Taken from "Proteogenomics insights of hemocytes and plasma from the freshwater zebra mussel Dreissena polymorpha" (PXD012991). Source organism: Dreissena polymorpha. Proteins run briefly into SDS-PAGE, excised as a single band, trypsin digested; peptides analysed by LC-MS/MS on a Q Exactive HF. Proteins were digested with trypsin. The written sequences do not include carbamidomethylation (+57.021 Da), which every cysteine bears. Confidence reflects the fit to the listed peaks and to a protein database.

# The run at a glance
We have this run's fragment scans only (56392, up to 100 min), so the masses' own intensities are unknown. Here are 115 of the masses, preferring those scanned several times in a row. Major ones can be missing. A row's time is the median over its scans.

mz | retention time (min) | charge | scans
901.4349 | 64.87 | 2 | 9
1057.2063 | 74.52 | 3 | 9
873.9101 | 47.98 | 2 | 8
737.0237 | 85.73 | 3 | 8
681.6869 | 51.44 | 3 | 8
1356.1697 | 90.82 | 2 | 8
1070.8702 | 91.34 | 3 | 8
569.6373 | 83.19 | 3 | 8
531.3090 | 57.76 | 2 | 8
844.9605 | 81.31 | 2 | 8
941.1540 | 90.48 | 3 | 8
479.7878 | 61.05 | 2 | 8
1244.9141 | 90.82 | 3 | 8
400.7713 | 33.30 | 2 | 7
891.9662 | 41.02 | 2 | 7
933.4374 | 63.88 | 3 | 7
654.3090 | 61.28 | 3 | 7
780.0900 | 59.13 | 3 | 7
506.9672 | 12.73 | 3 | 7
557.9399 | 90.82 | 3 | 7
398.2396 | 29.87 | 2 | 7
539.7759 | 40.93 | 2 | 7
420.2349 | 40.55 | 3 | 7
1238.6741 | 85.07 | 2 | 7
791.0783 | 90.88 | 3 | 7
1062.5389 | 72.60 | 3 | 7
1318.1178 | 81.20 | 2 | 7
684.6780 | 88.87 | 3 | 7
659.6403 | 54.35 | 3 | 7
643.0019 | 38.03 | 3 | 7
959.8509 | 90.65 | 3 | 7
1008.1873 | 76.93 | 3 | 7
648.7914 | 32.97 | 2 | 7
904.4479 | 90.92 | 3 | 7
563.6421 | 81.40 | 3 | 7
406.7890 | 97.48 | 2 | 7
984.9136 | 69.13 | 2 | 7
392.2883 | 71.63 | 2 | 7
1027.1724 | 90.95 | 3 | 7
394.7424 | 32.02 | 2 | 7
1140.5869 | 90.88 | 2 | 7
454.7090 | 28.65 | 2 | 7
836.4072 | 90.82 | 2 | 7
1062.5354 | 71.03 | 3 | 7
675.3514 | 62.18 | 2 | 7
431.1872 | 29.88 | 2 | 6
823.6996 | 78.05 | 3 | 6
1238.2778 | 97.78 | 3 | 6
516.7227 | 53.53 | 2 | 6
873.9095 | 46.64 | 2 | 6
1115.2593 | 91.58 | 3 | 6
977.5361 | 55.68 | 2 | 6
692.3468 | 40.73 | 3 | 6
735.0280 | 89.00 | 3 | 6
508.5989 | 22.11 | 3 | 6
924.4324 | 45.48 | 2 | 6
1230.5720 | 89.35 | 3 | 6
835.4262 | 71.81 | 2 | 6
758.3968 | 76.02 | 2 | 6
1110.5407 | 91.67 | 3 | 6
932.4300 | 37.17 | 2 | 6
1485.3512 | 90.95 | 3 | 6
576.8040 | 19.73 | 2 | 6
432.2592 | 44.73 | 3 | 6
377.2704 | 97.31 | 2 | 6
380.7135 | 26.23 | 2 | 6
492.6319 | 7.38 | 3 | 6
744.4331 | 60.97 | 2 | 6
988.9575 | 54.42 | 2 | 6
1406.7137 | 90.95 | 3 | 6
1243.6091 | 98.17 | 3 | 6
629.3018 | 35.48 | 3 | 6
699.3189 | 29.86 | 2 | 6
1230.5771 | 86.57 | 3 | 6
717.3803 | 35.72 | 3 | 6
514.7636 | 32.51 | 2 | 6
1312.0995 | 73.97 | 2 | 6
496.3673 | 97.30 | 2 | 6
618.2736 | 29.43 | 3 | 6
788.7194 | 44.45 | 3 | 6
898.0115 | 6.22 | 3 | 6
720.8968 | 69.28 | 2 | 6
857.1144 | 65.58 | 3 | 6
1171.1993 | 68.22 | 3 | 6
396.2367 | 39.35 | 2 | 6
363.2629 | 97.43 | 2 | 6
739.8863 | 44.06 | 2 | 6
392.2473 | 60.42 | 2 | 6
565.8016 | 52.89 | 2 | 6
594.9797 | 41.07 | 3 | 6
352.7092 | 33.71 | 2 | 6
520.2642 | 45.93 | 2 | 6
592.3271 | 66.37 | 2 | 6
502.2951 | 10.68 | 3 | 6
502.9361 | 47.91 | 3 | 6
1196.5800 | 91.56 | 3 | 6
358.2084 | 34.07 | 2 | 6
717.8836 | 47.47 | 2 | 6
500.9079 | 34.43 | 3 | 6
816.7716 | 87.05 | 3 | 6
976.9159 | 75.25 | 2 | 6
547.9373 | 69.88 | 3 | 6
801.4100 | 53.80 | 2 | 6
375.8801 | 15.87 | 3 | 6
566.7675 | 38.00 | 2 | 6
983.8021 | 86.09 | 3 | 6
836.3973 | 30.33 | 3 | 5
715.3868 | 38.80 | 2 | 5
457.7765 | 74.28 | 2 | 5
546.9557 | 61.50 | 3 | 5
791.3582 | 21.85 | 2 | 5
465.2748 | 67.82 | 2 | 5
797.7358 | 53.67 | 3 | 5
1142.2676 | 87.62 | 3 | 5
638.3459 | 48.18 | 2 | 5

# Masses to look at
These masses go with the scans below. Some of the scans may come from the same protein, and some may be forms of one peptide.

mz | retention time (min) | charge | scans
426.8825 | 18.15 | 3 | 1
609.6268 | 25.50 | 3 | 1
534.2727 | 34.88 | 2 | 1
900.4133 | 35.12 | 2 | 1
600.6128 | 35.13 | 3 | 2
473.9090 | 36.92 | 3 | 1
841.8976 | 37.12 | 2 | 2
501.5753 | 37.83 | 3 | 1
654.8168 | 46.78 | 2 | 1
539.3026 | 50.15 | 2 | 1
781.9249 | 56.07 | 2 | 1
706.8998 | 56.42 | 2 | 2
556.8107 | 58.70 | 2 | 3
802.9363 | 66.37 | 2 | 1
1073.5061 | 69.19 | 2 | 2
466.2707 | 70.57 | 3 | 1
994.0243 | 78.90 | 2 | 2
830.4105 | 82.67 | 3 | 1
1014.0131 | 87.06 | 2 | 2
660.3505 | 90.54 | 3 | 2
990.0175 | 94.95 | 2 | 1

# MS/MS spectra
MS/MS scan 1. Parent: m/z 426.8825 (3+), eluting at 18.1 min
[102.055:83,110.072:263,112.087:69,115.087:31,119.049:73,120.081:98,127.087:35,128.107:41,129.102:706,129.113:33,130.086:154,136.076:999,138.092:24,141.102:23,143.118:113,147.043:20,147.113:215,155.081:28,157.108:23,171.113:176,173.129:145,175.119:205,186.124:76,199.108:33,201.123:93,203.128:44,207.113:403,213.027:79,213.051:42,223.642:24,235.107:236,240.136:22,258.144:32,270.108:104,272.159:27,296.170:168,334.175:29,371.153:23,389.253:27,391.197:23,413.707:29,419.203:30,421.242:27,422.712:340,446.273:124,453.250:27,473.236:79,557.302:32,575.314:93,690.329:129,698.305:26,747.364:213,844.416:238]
ID: YAVTPGDEGGGKK
Estimated confidence: 0.99
Assignments: imm(Y) (136.076); y1-H2O (129.102); a2 (207.113); y9²⁺ (422.712); y9 (844.416); b2 (235.107); y1 (147.113); y8 (747.364); int(AV) (171.113); y1-NH3 (130.086); int(VT-CO) (173.129); y5 (446.273); int(AV-CO) (143.118); int(PGD) (270.108); y6 (575.314); int(VT) (201.123); imm(E) (102.055); y10²⁺ (473.236); int(GK) (186.124); int(PG-CO) (127.087); int(TP) (199.108); y6-H2O (557.302); b3 (334.175); y9-H2O²⁺ (413.707); int(PG) (155.081); int(AVT) (272.159); y4 (389.253); y5²⁺ (223.642); int(TPGD) (371.153)

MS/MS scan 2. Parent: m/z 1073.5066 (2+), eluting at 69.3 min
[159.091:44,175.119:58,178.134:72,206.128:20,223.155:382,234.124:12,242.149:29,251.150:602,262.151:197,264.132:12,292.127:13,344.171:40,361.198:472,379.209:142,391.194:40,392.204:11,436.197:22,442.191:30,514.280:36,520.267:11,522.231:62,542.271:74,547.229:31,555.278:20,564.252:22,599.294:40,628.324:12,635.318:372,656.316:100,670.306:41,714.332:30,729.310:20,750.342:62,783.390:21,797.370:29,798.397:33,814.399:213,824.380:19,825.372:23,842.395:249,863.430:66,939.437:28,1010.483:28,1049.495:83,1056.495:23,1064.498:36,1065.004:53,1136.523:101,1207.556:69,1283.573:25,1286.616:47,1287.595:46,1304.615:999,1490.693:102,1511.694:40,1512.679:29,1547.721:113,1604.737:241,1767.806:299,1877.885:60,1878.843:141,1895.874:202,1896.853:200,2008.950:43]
ID: HLQYGGWPASGEIDIMESR
Estimated confidence: 0.99
Assignments: y12 (1304.615); b2 (251.150); b3-H2O (361.198); a2 (223.155); y5 (635.318); y16 (1767.806); b7 (842.395); y15 (1604.737); a7 (814.399); y17 (1895.874); y2 (262.151); b3 (379.209); y17-NH3 (1878.843); y14 (1547.721); y13 (1490.693); y10 (1136.523); b6 (656.316); y9 (1049.495); b4 (542.271); y11 (1207.556); y7 (863.430); y6 (750.342); y4 (522.231); y1 (175.119); precursor-NH3²⁺ (1065.004); y12-H2O (1286.616); y12-NH3 (1287.595); imm(W) (159.091); y18 (2008.950); b5 (599.294); b14 (1511.694); y3 (391.194); a4 (514.280); precursor-H2O²⁺ (1064.498); int(PASGE) (442.191); int(LQ) (242.149); b8 (939.437); b9 (1010.483); b12 (1283.573); b7-NH3 (825.372); int(PASGEI) (555.278); b7-H2O (824.380); int(QY) (292.127); a6 (628.324); int(QY-CO) (264.132)

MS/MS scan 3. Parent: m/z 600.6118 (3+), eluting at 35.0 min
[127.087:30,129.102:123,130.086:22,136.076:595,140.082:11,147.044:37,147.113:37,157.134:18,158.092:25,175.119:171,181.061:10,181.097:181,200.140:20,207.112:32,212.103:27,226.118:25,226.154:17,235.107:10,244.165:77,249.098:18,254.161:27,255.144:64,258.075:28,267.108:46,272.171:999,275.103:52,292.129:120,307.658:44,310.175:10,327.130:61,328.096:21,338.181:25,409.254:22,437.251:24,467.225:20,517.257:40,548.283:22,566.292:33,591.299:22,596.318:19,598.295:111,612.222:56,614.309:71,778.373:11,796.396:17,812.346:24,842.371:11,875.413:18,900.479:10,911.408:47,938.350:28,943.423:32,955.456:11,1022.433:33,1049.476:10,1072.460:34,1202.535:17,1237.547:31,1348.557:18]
ID: YQVSIHETEDPNDPR
Estimated confidence: 0.99
Assignments: y2 (272.171); imm(Y) (136.076); y1 (175.119); b2 (292.129); y5 (598.295); y2-NH3 (255.144); int(DPN) (327.130); b2-NH3 (275.103); int(HE) (267.108); y9 (1072.460); y8 (943.423); int(PN) (212.103); y2-H2O (254.161); int(SIH) (338.181); y1-NH3 (158.092); int(VSIH) (437.251); int(SIHE) (467.225); int(HE-H2O) (249.098); b10 (1202.535); y7 (842.371)

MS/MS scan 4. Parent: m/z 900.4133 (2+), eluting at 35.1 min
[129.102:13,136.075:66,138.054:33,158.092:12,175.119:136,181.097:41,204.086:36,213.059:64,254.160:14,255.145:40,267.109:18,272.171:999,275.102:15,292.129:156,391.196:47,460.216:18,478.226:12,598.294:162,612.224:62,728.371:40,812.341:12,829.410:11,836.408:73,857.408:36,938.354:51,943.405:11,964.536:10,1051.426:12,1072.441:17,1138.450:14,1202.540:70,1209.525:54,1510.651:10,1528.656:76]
The same neutral mass as scan 3, at another charge and at about the same time. Shared peaks include scan 3's b2, b10, y1, y2, y5, y8 and y9.
ID: YQVSIHETEDPNDPR
Estimated confidence: 0.99
Assignments: y2 (272.171); y5 (598.294); b2 (292.129); y1 (175.119); b13 (1528.656); b10 (1202.540); imm(Y) (136.075); y10 (1209.525); b3 (391.196); y2-NH3 (255.145); b6 (728.371); b7 (857.408); b4-H2O (460.216); int(HE) (267.109); y9 (1072.441); b2-NH3 (275.102); y2-H2O (254.160); b4 (478.226); y1-NH3 (158.092); y8 (943.405); b13-H2O (1510.651)

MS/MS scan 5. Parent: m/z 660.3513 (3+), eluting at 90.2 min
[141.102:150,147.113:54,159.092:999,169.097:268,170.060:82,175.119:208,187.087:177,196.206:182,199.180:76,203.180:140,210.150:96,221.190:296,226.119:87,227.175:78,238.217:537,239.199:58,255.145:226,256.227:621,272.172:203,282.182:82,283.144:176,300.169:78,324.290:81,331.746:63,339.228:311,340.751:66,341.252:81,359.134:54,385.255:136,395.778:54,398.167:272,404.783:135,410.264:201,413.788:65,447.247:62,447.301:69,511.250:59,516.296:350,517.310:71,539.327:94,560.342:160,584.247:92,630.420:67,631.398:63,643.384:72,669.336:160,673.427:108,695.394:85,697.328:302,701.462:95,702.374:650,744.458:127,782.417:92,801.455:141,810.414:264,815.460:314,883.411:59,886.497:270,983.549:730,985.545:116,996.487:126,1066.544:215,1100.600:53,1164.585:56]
ID: IPQGDWIWPAIWMLPR
Estimated confidence: 0.99
Assignments: imm(W) (159.092); y8 (983.549); y5 (702.374); y4 (516.296); y6 (815.460); b6 (697.328); int(PQGD) (398.167); y7 (886.497); int(PA) (169.097); b7 (810.414); y2-NH3 (255.145); y1 (175.119); y2 (272.172); a6 (669.336); int(PA-CO) (141.102); y3 (385.255); b8 (996.487); a7 (782.417); int(PQGDW) (584.247); int(PQ) (226.119); int(PAI) (282.182); int(WI) (300.169); b5 (511.250); b10 (1164.585); int(GDW) (359.134)

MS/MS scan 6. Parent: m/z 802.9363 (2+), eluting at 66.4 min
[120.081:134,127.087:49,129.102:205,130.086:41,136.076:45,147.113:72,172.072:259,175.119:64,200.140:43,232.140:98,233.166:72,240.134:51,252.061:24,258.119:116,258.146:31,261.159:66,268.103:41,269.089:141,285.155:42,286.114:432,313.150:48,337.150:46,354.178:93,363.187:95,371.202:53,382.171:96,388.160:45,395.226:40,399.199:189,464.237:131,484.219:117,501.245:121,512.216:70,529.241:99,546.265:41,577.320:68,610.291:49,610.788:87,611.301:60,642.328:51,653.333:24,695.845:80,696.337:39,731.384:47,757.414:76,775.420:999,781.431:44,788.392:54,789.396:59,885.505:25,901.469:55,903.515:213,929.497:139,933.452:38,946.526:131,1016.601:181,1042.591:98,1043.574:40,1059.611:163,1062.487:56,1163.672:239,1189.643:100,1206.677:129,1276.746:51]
ID: NGNLFLK[Carbamyl]PTLTSEK
Estimated confidence: 0.90
Assignments: y7 (775.420); b3 (286.114); b2 (172.072); y1-H2O (129.102); b4 (399.199); y9 (1059.611); b3-NH3 (269.089); y8-NH3 (929.497); imm(F) (120.081); y8 (946.526); y4 (464.237); y10 (1206.677); a3 (258.119); y10-NH3 (1189.643); b5-NH3 (529.241); y9-NH3 (1042.591); b4-NH3 (382.171); y3 (363.187); y7-H2O (757.414); y1 (147.113); int(LF-CO) (233.166); y5 (577.320); int(LF) (261.159); a4 (371.202); b6-NH3 (642.328); int(GNL) (285.155); y1-NH3 (130.086); b3-H2O (268.103); b5 (546.265); y2-H2O (258.146)

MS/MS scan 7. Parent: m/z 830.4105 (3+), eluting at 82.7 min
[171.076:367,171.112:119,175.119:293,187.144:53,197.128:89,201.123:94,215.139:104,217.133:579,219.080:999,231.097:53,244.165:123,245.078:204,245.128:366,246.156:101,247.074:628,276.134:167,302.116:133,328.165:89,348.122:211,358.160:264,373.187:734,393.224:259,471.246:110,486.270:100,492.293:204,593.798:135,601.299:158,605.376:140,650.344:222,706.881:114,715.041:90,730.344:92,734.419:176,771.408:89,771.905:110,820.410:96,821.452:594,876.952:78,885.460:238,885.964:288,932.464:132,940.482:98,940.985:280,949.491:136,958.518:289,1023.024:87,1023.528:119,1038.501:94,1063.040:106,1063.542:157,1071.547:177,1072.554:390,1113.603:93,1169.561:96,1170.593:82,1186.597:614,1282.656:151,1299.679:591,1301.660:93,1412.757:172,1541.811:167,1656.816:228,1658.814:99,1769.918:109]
ID: DMTPFQIDEILNNHSEIVFAR
Estimated confidence: 0.99
Assignments: a2 (219.080); int(PFQ) (373.187); b2 (247.074); y10 (1186.597); y7 (821.452); y11 (1299.679); int(PF-CO) (217.133); y9 (1072.554); int(PF) (245.128); y1 (175.119); y8 (958.518); y15²⁺ iso1 (885.964); y16-NH3²⁺ (940.985); int(IDE) (358.160); y3 (393.224); y15²⁺ (885.460); y14 (1656.816); y11²⁺ (650.344); b3 (348.122); y4 (492.293); int(DE) (245.078); y18²⁺ (1071.547); y6 (734.419); y12 (1412.757); int(FQ) (276.134); y13 (1541.811); int(PFQID) (601.299); y18-NH3²⁺ iso1 (1063.542); y11-NH3 (1282.656); y5 (605.376); y16²⁺ (949.491); y10²⁺ (593.798); y17²⁺ iso1 (1023.528); y12²⁺ (706.881); y8-NH3²⁺ (471.246); y13²⁺ iso1 (771.905); y15 (1769.918); y18-NH3²⁺ (1063.040); y2 (246.156); int(PFQI) (486.270); y10-NH3 (1169.561); y14-NH3²⁺ (820.410); int(PFQIDE) (730.344); y13²⁺ (771.408); y17²⁺ (1023.024); y15-NH3²⁺ (876.952)

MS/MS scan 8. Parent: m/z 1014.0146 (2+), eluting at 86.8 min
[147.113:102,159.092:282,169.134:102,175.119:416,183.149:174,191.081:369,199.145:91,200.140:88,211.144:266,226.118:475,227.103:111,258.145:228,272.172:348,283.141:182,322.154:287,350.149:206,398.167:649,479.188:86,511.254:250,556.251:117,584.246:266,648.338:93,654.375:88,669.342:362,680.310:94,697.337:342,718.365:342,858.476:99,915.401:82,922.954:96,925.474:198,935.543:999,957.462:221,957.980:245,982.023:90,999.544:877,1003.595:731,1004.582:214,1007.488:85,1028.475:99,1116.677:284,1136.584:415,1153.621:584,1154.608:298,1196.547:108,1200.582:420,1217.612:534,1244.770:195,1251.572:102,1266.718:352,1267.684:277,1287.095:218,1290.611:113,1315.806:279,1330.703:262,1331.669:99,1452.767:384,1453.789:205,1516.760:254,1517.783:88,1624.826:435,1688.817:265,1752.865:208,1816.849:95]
Compared with scan 5, this peptide measures about 47.98 Da heavier. Shared peaks include that scan's b5, b6, y1 and y2.
ID: IPQGDWIW[Dioxidation]PAIWM[Oxidation]LPR
Estimated confidence: 0.90
Assignments: y8-CH4SO (935.543); y8 (999.544); int(PQGD) (398.167); y9-CH4SO (1153.621); y9 (1217.612); y13-CH4SO (1624.826); y9-NH3 (1200.582); y1 (175.119); y2 (272.172); b6 (697.337); y5 (718.365); imm(W) (159.092); int(PQGDW) (584.246); b2 (211.144); y13 (1688.817); y10 (1330.703); y11 (1516.760); b5 (511.254); y15²⁺ (957.462); y15-CH4SO²⁺ (925.474); int(PQG) (283.141); a2 (183.149); b8 (1028.475); y14 (1816.849); b6-NH3 (680.310); y5-CH4SO (654.375)

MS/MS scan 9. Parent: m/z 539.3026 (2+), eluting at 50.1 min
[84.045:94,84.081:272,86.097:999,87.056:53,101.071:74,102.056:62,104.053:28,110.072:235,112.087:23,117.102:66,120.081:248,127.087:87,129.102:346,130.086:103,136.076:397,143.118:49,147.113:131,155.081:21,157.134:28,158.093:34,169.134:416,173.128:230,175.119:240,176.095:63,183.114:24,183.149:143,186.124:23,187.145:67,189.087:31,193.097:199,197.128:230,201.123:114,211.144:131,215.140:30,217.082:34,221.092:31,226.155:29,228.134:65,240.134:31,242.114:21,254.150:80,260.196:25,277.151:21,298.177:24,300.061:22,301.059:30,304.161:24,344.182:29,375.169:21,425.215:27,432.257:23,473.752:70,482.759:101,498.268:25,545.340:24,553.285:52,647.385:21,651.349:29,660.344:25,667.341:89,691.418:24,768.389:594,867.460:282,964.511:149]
ID: IPVTELYSR
Estimated confidence: 0.99
Assignments: imm(L/I) (86.097); y6 (768.389); int(PV-CO) (169.134); imm(Y) (136.076); y7 (867.460); y1 (175.119); int(PV) (197.128); int(VT-CO) (173.128); y8 (964.511); a2 (183.149); b2 (211.144); int(VT) (201.123); y8²⁺ (482.759); imm(E-H2O) (84.045); y5 (667.341); y8-H2O²⁺ (473.752); imm(E) (102.056); y1-NH3 (158.093); int(TEL) (344.182); y3 (425.215); int(VT-H2O) (183.114); int(PVT) (298.177); imm(R-NH3) (112.087)

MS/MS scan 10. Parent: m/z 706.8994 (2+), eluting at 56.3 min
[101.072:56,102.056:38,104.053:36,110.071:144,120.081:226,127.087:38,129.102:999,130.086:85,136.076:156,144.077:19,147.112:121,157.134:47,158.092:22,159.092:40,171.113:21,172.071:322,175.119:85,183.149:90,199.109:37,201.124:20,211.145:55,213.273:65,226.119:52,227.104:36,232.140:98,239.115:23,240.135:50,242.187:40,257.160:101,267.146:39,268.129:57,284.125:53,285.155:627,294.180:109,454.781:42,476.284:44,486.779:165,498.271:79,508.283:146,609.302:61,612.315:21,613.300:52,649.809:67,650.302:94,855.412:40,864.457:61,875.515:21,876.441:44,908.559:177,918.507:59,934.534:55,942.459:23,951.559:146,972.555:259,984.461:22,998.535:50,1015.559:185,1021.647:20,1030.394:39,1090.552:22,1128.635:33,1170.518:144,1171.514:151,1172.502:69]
ID: NGILPPVM[Oxidation]SGK[Carbamyl]LK
Estimated confidence: 0.35
Assignments: y1-H2O (129.102); b3 (285.155); b2 (172.071); y9 (1015.559); y9-CH4SO (951.559); y9²⁺ (508.283); y1 (147.112); int(PPV) (294.180); a3 (257.160); y1-NH3 (130.086); y8 (918.507); b3-NH3 (268.129); y9-NH3 (998.535); y9-CH4SO²⁺ (476.284); y2-H2O (242.187); b3-H2O (267.146); imm(M) (104.053); y10 (1128.635); a2 (144.077)

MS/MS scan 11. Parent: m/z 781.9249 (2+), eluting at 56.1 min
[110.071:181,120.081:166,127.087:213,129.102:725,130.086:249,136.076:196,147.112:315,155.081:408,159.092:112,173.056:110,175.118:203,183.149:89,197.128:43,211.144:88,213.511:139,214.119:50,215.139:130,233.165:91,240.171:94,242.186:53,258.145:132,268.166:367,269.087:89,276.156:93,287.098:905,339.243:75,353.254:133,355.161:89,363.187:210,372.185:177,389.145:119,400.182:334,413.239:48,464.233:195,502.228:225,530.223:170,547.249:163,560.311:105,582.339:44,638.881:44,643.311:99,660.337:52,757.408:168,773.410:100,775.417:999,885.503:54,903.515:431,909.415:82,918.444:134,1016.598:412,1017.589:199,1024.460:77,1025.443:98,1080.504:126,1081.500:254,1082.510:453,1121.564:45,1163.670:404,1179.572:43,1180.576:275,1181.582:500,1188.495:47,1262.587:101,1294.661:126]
Compared with scan 6, this peptide measures about 42.02 Da lighter. Recurring here: that scan's y1, y3, y4 and y7.
ID: N[Deamidated]GNLFLKPTLTSEK
Estimated confidence: 0.90
Lower-ranked matches: NGN[Deamidated]LFLKPTLTSEK, 0.05
The fragments leave the site open.
Assignments for the first candidate: y7 (775.417); b3 (287.098); y1-H2O (129.102); y8 (903.515); y9 (1016.598); y10 (1163.670); b4 (400.182); y1 (147.112); y1-NH3 (130.086); y3 (363.187); y4 (464.233); a4 (372.185); b5-NH3 (530.223); y7-H2O (757.408); imm(F) (120.081); b5 (547.249); y2-H2O (258.145); int(TL) (215.139); b2 (173.056); precursor-NH3²⁺ (773.410); b6-NH3 (643.311); y2 (276.156); b3-H2O (269.087); y8-H2O (885.503); int(LK) (242.186); b6 (660.337); int(PTLT) (413.239); y11²⁺ (638.881); y10²⁺ (582.339); int(TL-H2O) (197.128)

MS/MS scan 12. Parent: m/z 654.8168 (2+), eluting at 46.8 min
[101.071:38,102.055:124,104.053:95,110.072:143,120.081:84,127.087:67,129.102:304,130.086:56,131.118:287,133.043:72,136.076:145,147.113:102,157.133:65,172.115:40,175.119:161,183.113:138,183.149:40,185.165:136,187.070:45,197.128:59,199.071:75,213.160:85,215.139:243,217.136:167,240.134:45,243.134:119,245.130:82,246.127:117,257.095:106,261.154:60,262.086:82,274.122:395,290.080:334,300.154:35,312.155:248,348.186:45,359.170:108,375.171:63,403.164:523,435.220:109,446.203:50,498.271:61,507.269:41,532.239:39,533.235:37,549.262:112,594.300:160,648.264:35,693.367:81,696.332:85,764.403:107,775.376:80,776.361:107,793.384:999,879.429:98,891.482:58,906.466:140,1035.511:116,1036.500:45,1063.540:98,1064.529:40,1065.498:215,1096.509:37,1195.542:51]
ID: ICEIPFNSSNK
Estimated confidence: 0.99
Assignments: y7 (793.384); b3 (403.164); b2 (274.122); int(CE) (290.080); y1-H2O (129.102); int(EI-CO) (215.139); y8 (906.466); imm(E) (102.055); int(EI) (243.134); a2 (246.127); y9 (1035.511); y5 (549.262); y4 (435.220); int(PFN) (359.170); y7-NH3 (776.361); y1 (147.113); y6 (696.332); imm(F) (120.081); int(PF) (245.130); int(CE-CO) (262.086); y7-H2O (775.376); imm(C(cam)) (133.043); a3 (375.171); y2 (261.154); y1-NH3 (130.086); y10 (1195.542); int(PFNS) (446.203); y3 (348.186); y5-NH3 (532.239); int(PFNSS) (533.235)

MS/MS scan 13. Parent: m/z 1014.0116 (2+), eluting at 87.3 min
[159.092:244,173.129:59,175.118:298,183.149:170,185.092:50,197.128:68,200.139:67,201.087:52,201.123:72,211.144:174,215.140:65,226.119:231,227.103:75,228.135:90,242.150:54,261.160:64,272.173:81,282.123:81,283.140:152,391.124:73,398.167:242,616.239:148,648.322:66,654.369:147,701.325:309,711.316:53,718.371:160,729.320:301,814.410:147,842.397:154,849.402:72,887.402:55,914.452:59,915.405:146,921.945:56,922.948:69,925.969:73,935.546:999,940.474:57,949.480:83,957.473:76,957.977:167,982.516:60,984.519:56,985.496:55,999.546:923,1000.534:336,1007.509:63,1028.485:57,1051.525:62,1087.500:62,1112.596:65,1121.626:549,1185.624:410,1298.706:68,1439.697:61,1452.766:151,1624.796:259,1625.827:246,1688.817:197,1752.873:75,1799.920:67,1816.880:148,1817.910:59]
The same precursor as scan 8 and at about the same time. A modification may sit on another residue here, which would move the fragments between the two sites. Shared peaks include scan 8's b8, y1, y2, y5, y8, y13, y14 and y15²⁺.
ID: IPQGDW[Dioxidation]IWPAIWM[Oxidation]LPR
Estimated confidence: 0.85
Assignments: y8-CH4SO (935.546); y8 (999.546); y9-CH4SO (1121.626); y9 (1185.624); a6 (701.325); b6 (729.320); y1 (175.118); imm(W) (159.092); int(PQGD) (398.167); y13 (1688.817); b2 (211.144); a2 (183.149); y15²⁺ iso1 (957.977); y5 (718.371); b7 (842.397); int(PQG) (283.140); y14 (1816.880); int(PQGDW[Dioxidation]) (616.239); y5-CH4SO (654.369); a7 (814.410); y2 (272.173); y15²⁺ (957.473); int(GDW[Dioxidation]) (391.124); y10 (1298.706); y8-NH3 (982.516); b8 (1028.485); b6-H2O (711.316)

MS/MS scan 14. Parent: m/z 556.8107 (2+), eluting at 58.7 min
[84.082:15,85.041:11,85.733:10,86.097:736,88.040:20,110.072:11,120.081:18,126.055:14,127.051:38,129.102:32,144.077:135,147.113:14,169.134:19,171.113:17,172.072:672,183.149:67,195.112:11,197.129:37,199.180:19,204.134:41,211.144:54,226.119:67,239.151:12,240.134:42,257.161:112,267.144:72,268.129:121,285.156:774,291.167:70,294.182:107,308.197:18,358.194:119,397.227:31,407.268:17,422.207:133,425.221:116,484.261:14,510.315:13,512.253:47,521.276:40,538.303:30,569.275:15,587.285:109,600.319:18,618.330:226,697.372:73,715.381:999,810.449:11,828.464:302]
ID: NGILPPVMSGK
Estimated confidence: 0.99
Assignments: y7 (715.381); b3 (285.156); imm(L/I) (86.097); b2 (172.072); y8 (828.464); y6 (618.330); a2 (144.077); y4 (422.207); b3-NH3 (268.129); y7²⁺ (358.194); int(PPVM) (425.221); a3 (257.161); int(PPV) (294.182); y7-H2O (697.372); b3-H2O (267.144); y3 (291.167); int(LP-CO) (183.149); int(LP) (211.144); int(PPVMS) (512.253); y2 (204.134); y5 (521.276); int(PV) (197.129); y1-H2O (129.102); int(PV-CO) (169.134); y6-H2O (600.319); int(LPP) (308.197); int(LPPV) (407.268); int(GI) (171.113); int(PPVMSG) (569.275); imm(K-NH3) (84.082); y1 (147.113); y8-H2O (810.449); int(PP) (195.112)

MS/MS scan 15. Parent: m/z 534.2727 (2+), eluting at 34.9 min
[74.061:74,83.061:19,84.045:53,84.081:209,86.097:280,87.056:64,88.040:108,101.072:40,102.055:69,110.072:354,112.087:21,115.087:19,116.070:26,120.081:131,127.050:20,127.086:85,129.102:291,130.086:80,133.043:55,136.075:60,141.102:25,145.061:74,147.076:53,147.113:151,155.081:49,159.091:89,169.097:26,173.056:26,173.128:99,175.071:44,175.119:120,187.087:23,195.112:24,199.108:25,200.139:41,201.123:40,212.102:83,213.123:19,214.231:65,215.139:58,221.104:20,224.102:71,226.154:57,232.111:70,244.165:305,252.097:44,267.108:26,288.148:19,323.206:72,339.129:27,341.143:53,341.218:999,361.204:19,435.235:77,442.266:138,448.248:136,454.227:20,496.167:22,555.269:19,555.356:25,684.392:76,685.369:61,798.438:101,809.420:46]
ID: DGPNELTPPK
Estimated confidence: 0.99
Assignments: y3 (341.218); y2 (244.165); y1-H2O (129.102); imm(L/I) (86.097); imm(K-NH3) (84.081); y1 (147.113); y4 (442.266); y8²⁺ (448.248); a1 (88.040); y7 (798.438); int(GP-CO) (127.086); int(PN) (212.102); y1-NH3 (130.086); y6 (684.392); a2 (145.061); imm(T) (74.061); y3-H2O (323.206); imm(E) (102.055); imm(N) (87.056); int(LT) (215.139); y2-H2O (226.154); int(PNE) (341.143); imm(E-H2O) (84.045); int(GP) (155.081); b3-H2O (252.097); b2 (173.056); int(TP) (199.108); int(PP) (195.112); b5-NH3 (496.167); int(PNEL) (454.227)

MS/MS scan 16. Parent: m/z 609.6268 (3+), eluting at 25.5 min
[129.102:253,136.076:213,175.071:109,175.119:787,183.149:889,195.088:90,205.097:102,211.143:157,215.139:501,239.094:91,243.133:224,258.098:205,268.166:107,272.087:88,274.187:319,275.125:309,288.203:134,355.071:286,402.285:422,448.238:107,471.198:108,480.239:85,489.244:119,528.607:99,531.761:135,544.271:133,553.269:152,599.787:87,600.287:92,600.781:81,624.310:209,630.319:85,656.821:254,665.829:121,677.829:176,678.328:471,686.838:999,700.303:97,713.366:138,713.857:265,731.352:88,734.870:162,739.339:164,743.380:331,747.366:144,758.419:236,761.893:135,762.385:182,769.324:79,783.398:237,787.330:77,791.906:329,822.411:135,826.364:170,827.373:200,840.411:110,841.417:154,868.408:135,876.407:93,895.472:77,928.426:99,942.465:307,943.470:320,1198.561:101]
ID: FGEHFLHHGTM[Oxidation]DVRK
Estimated confidence: 0.90
Assignments: y3 (402.285); y1-H2O (129.102); y7-CH4SO (758.419); y12²⁺ (747.366); y7 (822.411); b7 (868.408); y14²⁺ (840.411); b4 (471.198); y8-CH4SO²⁺ (448.238); b2 (205.097); b6 (731.352); y8²⁺ (480.239); y8-CH4SO (895.472)

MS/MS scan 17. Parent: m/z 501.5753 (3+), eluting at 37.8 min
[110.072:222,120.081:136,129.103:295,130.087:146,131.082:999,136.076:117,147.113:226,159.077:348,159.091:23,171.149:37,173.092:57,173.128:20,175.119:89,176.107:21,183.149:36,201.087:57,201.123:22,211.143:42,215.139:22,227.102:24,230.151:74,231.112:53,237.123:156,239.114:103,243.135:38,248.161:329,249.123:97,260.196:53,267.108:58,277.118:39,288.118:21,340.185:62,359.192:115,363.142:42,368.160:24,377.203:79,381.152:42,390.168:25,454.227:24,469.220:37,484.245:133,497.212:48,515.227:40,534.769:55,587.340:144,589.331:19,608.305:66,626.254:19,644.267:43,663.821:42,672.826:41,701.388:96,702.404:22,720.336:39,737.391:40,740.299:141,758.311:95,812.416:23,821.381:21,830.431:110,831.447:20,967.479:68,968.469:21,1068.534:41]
ID: SAEFTHENPLETK
Estimated confidence: 0.99
Assignments: a2 (131.082); b2 (159.077); y2 (248.161); y1-H2O (129.103); y1 (147.113); imm(H) (110.072); y1-NH3 (130.087); y5 (587.340); imm(F) (120.081); y8²⁺ (484.245); y3-H2O (359.192); y7 (830.431); int(TH) (239.114); int(FT) (249.123); y6 (701.388); y3 (377.203); y2-H2O (230.151); y8 (967.479); y10²⁺ (608.305); int(PLE) (340.185); int(HE) (267.108); int(AE-CO) (173.092); int(AE) (201.087); y9²⁺ (534.769); int(FT-H2O) (231.112); y11-H2O²⁺ (663.821); int(PL) (211.143); int(HEN) (381.152); int(HEN-H2O) (363.142); y9 (1068.534); y11²⁺ (672.826); int(EFTH) (515.227); int(EF) (277.118); int(LE) (243.135); int(PL-CO) (183.149); int(ENPL) (454.227); y7-H2O (812.416); int(LE-CO) (215.139); b3 (288.118)

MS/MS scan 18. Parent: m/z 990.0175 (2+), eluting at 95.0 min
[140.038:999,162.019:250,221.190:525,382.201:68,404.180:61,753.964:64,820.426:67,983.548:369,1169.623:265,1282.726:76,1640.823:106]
Relative to scan 8, the neutral mass is about 47.99 Da lighter. Shifted by that mass: that scan's y9 to 1169.623, y10 to 1282.726, y13 to 1640.823.
ID: IPQGDWIWPAIWMLPR
Estimated confidence: 0.90
Assignments: y8 (983.548); y9 (1169.623); y13 (1640.823); y10 (1282.726)

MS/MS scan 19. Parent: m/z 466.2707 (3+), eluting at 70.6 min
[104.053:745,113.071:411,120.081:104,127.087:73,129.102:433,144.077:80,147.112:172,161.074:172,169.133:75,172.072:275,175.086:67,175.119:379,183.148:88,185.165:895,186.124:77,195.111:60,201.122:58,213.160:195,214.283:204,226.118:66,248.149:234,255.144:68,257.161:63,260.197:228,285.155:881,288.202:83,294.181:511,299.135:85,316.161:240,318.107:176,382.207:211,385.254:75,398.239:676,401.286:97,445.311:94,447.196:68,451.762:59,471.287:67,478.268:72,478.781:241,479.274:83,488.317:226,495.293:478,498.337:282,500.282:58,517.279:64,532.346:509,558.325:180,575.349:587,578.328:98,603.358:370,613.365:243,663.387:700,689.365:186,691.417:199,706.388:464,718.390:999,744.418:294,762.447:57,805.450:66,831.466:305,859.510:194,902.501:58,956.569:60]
Compared with scan 14, this peptide measures about 284.18 Da heavier. The peaks in common include that scan's b2, b3 and y1. Moved by the same mass: that scan's y2 to 488.317 (y4 here), y3 to 575.349 (y5 here), y4 to 706.388 (y6 here), y5 to 805.450 (y7 here), y6 to 902.501 (y8 here).
ID: NGILPPVMSGK[Carbamyl]LK
Estimated confidence: 0.90
Assignments: b3 (285.155); imm(M) (104.053); b4 (398.239); y5 (575.349); int(PPV) (294.181); b5 (495.293); y6 (706.388); y1-H2O (129.102); b2 (172.072); y11²⁺ (613.365); int(SGK[Carbamyl]) (316.161); y2 (260.197); y4 (488.317); b7 (691.417); y6-NH3 (689.365); y5-NH3 (558.325); y1 (147.112); a2 (144.077); b5-NH3 (478.268); y4-NH3 (471.287); y7 (805.450); a3 (257.161); y8²⁺ (451.762); y8 (902.501); y9²⁺ (500.282)

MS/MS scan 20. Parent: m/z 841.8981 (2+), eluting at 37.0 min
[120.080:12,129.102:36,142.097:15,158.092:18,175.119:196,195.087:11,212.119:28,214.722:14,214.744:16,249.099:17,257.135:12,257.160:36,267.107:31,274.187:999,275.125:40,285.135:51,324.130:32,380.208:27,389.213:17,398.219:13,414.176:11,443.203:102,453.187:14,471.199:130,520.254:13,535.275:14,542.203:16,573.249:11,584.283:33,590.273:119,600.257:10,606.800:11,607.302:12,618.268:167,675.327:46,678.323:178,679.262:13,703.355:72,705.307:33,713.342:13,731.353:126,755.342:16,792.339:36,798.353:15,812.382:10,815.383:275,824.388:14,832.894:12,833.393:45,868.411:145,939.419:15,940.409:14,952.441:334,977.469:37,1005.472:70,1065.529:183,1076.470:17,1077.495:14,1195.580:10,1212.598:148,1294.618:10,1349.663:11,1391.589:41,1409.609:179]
Against scan 16, the neutral mass is about 144.08 Da lighter. Recurring here: that scan's b4, b6 and b7. Moved by the same mass, divided by the ion's charge: scan 16's y7 to 678.323 (y6 here), y12²⁺ to 675.327 (y11²⁺ here).
ID: FGEHFLHHGTMDVR
Estimated confidence: 0.99
Assignments: y2 (274.187); y8 (952.441); y7 (815.383); y1 (175.119); y9 (1065.529); b12 (1409.609); y6 (678.323); b5 (618.268); y10 (1212.598); b7 (868.411); b4 (471.199); b6 (731.353); a5 (590.273); a4 (443.203); a6 (703.355); b8 (1005.472); int(HF) (285.135); y11²⁺ (675.327); b12-H2O (1391.589); int(HH) (275.125); a8 (977.469); y2-NH3 (257.160); b12²⁺ (705.307); int(GEH) (324.130); int(EH) (267.107); y1-NH3 (158.092); y3 (389.213); int(EH-H2O) (249.099); y7-NH3 (798.353); int(HFLH) (535.275); b4-H2O (453.187); b6-H2O (713.342); int(HFL) (398.219); y4 (520.254); imm(F) (120.080); y10²⁺ iso1 (607.302); precursor-H2O²⁺ (832.894); y10²⁺ (606.800); int(HG) (195.087); y11 (1349.663); int(EHF) (414.176); b5-H2O (600.257)

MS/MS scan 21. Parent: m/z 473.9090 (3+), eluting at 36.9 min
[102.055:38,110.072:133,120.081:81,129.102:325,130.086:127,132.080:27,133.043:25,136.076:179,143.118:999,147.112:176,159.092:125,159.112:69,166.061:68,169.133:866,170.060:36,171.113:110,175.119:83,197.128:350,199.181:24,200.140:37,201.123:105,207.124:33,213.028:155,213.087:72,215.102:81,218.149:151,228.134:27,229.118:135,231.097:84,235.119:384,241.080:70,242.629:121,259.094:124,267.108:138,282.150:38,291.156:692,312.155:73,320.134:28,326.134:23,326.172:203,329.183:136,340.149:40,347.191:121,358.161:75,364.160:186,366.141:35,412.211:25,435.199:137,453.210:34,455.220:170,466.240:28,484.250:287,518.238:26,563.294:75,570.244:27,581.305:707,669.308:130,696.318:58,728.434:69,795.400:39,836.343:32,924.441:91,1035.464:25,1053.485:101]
ID: GIPVEEVDPHEAK
Estimated confidence: 0.99
Assignments: a2 (143.118); int(PV-CO) (169.133); y5 (581.305); y5²⁺ (291.156); int(PH) (235.119); int(PV) (197.128); y1-H2O (129.102); y4 (484.250); int(PVE) (326.172); int(PHE) (364.160); y1 (147.112); y2 (218.149); int(HE) (267.108); int(PHEA) (435.199); y3-H2O (329.183); int(VE) (229.118); imm(H) (110.072); int(PVEEVD) (669.308); y1-NH3 (130.086); int(EE) (259.094); y3 (347.191); y4²⁺ (242.629); b2 (171.113); y2-NH3 (201.123); y9 (1053.485); y8 (924.441); int(EE-CO) (231.097); int(VD) (215.102); int(VEE) (358.161); y5-H2O (563.294); int(VDP) (312.155); int(DP) (213.087); int(EE-H2O) (241.080); int(VEE-H2O) (340.149); y7 (795.400); imm(E) (102.055); y5-H2O²⁺ (282.150); y2-H2O (200.140); int(PH-CO) (207.124); y4-H2O (466.240); y9-H2O²⁺ (518.238); y9-H2O (1035.464)

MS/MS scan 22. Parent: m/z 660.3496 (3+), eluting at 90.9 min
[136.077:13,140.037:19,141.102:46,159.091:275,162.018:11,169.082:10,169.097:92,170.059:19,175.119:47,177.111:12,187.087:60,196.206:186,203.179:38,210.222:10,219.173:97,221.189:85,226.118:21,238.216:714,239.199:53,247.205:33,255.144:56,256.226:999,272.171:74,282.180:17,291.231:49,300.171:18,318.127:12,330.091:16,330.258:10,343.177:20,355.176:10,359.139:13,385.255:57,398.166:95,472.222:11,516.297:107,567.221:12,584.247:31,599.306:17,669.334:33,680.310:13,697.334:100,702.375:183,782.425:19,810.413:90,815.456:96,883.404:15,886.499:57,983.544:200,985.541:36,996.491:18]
The same precursor as scan 5. Shared peaks include that scan's y1, y2, y3, y4, y5, y6, y7 and y8.
ID: IPQGDWIWPAIWMLPR
Estimated confidence: 0.99
Assignments: imm(W) (159.091); y8 (983.544); y5 (702.375); y4 (516.297); b6 (697.334); y6 (815.456); int(PQGD) (398.166); b7 (810.413); y2 (272.171); y7 (886.499); y3 (385.255); y2-NH3 (255.144); y1 (175.119); a6 (669.334); int(PQGDW) (584.247); y5-NH3²⁺ (343.177); b8 (996.491); int(PAI) (282.180); b6-NH3 (680.310); int(GDWI) (472.222); int(WPA) (355.176)

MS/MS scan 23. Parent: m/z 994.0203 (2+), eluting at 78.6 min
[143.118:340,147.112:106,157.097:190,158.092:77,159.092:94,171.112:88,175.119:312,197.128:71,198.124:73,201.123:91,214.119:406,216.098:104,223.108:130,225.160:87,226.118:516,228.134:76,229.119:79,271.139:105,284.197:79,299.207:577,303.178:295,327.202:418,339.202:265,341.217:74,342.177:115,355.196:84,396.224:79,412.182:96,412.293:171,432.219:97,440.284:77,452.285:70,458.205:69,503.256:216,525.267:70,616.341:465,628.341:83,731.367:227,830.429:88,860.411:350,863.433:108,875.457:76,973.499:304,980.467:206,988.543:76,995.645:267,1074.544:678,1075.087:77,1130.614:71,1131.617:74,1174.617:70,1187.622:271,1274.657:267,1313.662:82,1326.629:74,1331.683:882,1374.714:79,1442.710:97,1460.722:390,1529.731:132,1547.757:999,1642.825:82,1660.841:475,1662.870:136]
ID: GVGIISEGSLTIEDIAEQR
Estimated confidence: 0.99
Assignments: y14 (1547.757); y12 (1331.683); y9 (1074.544); a4 (299.207); y15 (1660.841); y5 (616.341); b4 (327.202); b3 (214.119); y13 (1460.722); y7 (860.411); int(GI-CO) (143.118); y1 (175.119); y8 (973.499); y2 (303.178); y10 (1187.622); y11 (1274.657); y6 (731.367); y4 (503.256); b2 (157.097); a5 (412.293); y14-H2O (1529.731); y3 (432.219); y13-H2O (1442.710); int(IS) (201.123); int(GI) (171.112); y15-H2O (1642.825); y12-H2O (1313.662); int(GII) (284.197); int(DI) (229.119); b5 (440.284); y1-NH3 (158.092)

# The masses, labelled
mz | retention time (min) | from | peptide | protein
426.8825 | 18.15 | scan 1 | YAVTPGDEGGGKK | Sodium/potassium-transporting ATPase subunit alpha (A0A9D3YSY5)
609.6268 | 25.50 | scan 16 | FGEHFLHHGTM[Oxidation]DVRK | GH16 domain-containing protein (A0A9D4DRI8)
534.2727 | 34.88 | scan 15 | DGPNELTPPK | Sodium/potassium-transporting ATPase subunit alpha (A0A9D3YSY5)
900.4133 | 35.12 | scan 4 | YQVSIHETEDPNDPR | Sodium/potassium-transporting ATPase subunit alpha (A0A9D3YSY5)
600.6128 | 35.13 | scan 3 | YQVSIHETEDPNDPR | Sodium/potassium-transporting ATPase subunit alpha (A0A9D3YSY5)
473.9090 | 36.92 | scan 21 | GIPVEEVDPHEAK | Sodium/potassium-transporting ATPase subunit alpha (A0A9D3YSY5)
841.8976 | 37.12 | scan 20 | FGEHFLHHGTMDVR | GH16 domain-containing protein (A0A9D4DRI8)
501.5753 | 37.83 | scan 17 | SAEFTHENPLETK | Sodium/potassium-transporting ATPase subunit alpha (A0A9D3YSY5)
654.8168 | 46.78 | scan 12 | ICEIPFNSSNK | Sodium/potassium-transporting ATPase subunit alpha (A0A9D3YSY5)
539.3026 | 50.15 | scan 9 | IPVTELYSR | Sodium/potassium-transporting ATPase subunit alpha (A0A9D3YSY5)
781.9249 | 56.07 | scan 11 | N[Deamidated]GNLFLKPTLTSEK (site uncertain) | GH16 domain-containing protein (A0A9D4DRI8)
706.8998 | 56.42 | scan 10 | NGILPPVM[Oxidation]SGK[Carbamyl]LK (only a guess) | GH16 domain-containing protein (A0A9D4DRI8), if the peptide is right
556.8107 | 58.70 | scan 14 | NGILPPVMSGK | GH16 domain-containing protein (A0A9D4DRI8)
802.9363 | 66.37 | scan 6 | NGNLFLK[Carbamyl]PTLTSEK | GH16 domain-containing protein (A0A9D4DRI8)
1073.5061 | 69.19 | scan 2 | HLQYGGWPASGEIDIMESR | GH16 domain-containing protein (A0A9D4DRI8)
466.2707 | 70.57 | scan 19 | NGILPPVMSGK[Carbamyl]LK | GH16 domain-containing protein (A0A9D4DRI8)
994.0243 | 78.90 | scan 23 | GVGIISEGSLTIEDIAEQR | Sodium/potassium-transporting ATPase subunit alpha (A0A9D3YSY5)
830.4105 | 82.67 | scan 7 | DMTPFQIDEILNNHSEIVFAR | Sodium/potassium-transporting ATPase subunit alpha (A0A9D3YSY5)
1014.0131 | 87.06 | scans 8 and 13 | IPQGDWIW[Dioxidation]PAIWM[Oxidation]LPR | GH16 domain-containing protein (A0A9D4DRI8)
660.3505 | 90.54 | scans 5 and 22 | IPQGDWIWPAIWMLPR | GH16 domain-containing protein (A0A9D4DRI8)
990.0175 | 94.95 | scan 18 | IPQGDWIWPAIWMLPR | GH16 domain-containing protein (A0A9D4DRI8)

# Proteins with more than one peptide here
- Scans 1, 3, 4, 7, 9, 12, 15, 17, 21 and 23: 9 peptides of Sodium/potassium-transporting ATPase subunit alpha (DPMN_079356, A0A9D3YSY5). These scans cover residues 20-32, 54-62, 83-92, 236-248, 485-510, 638-669 and 680-700 of its 1031 residues.
- Scans 2, 5, 6, 8, 11, 13, 14, 16, 18, 19, 20 and 22: 7 peptides of GH16 domain-containing protein (DPMN_188878, A0A9D4DRI8). These scans cover residues 193-221, 240-252 and 268-302 of its 473 residues. Scan 10 may belong here too.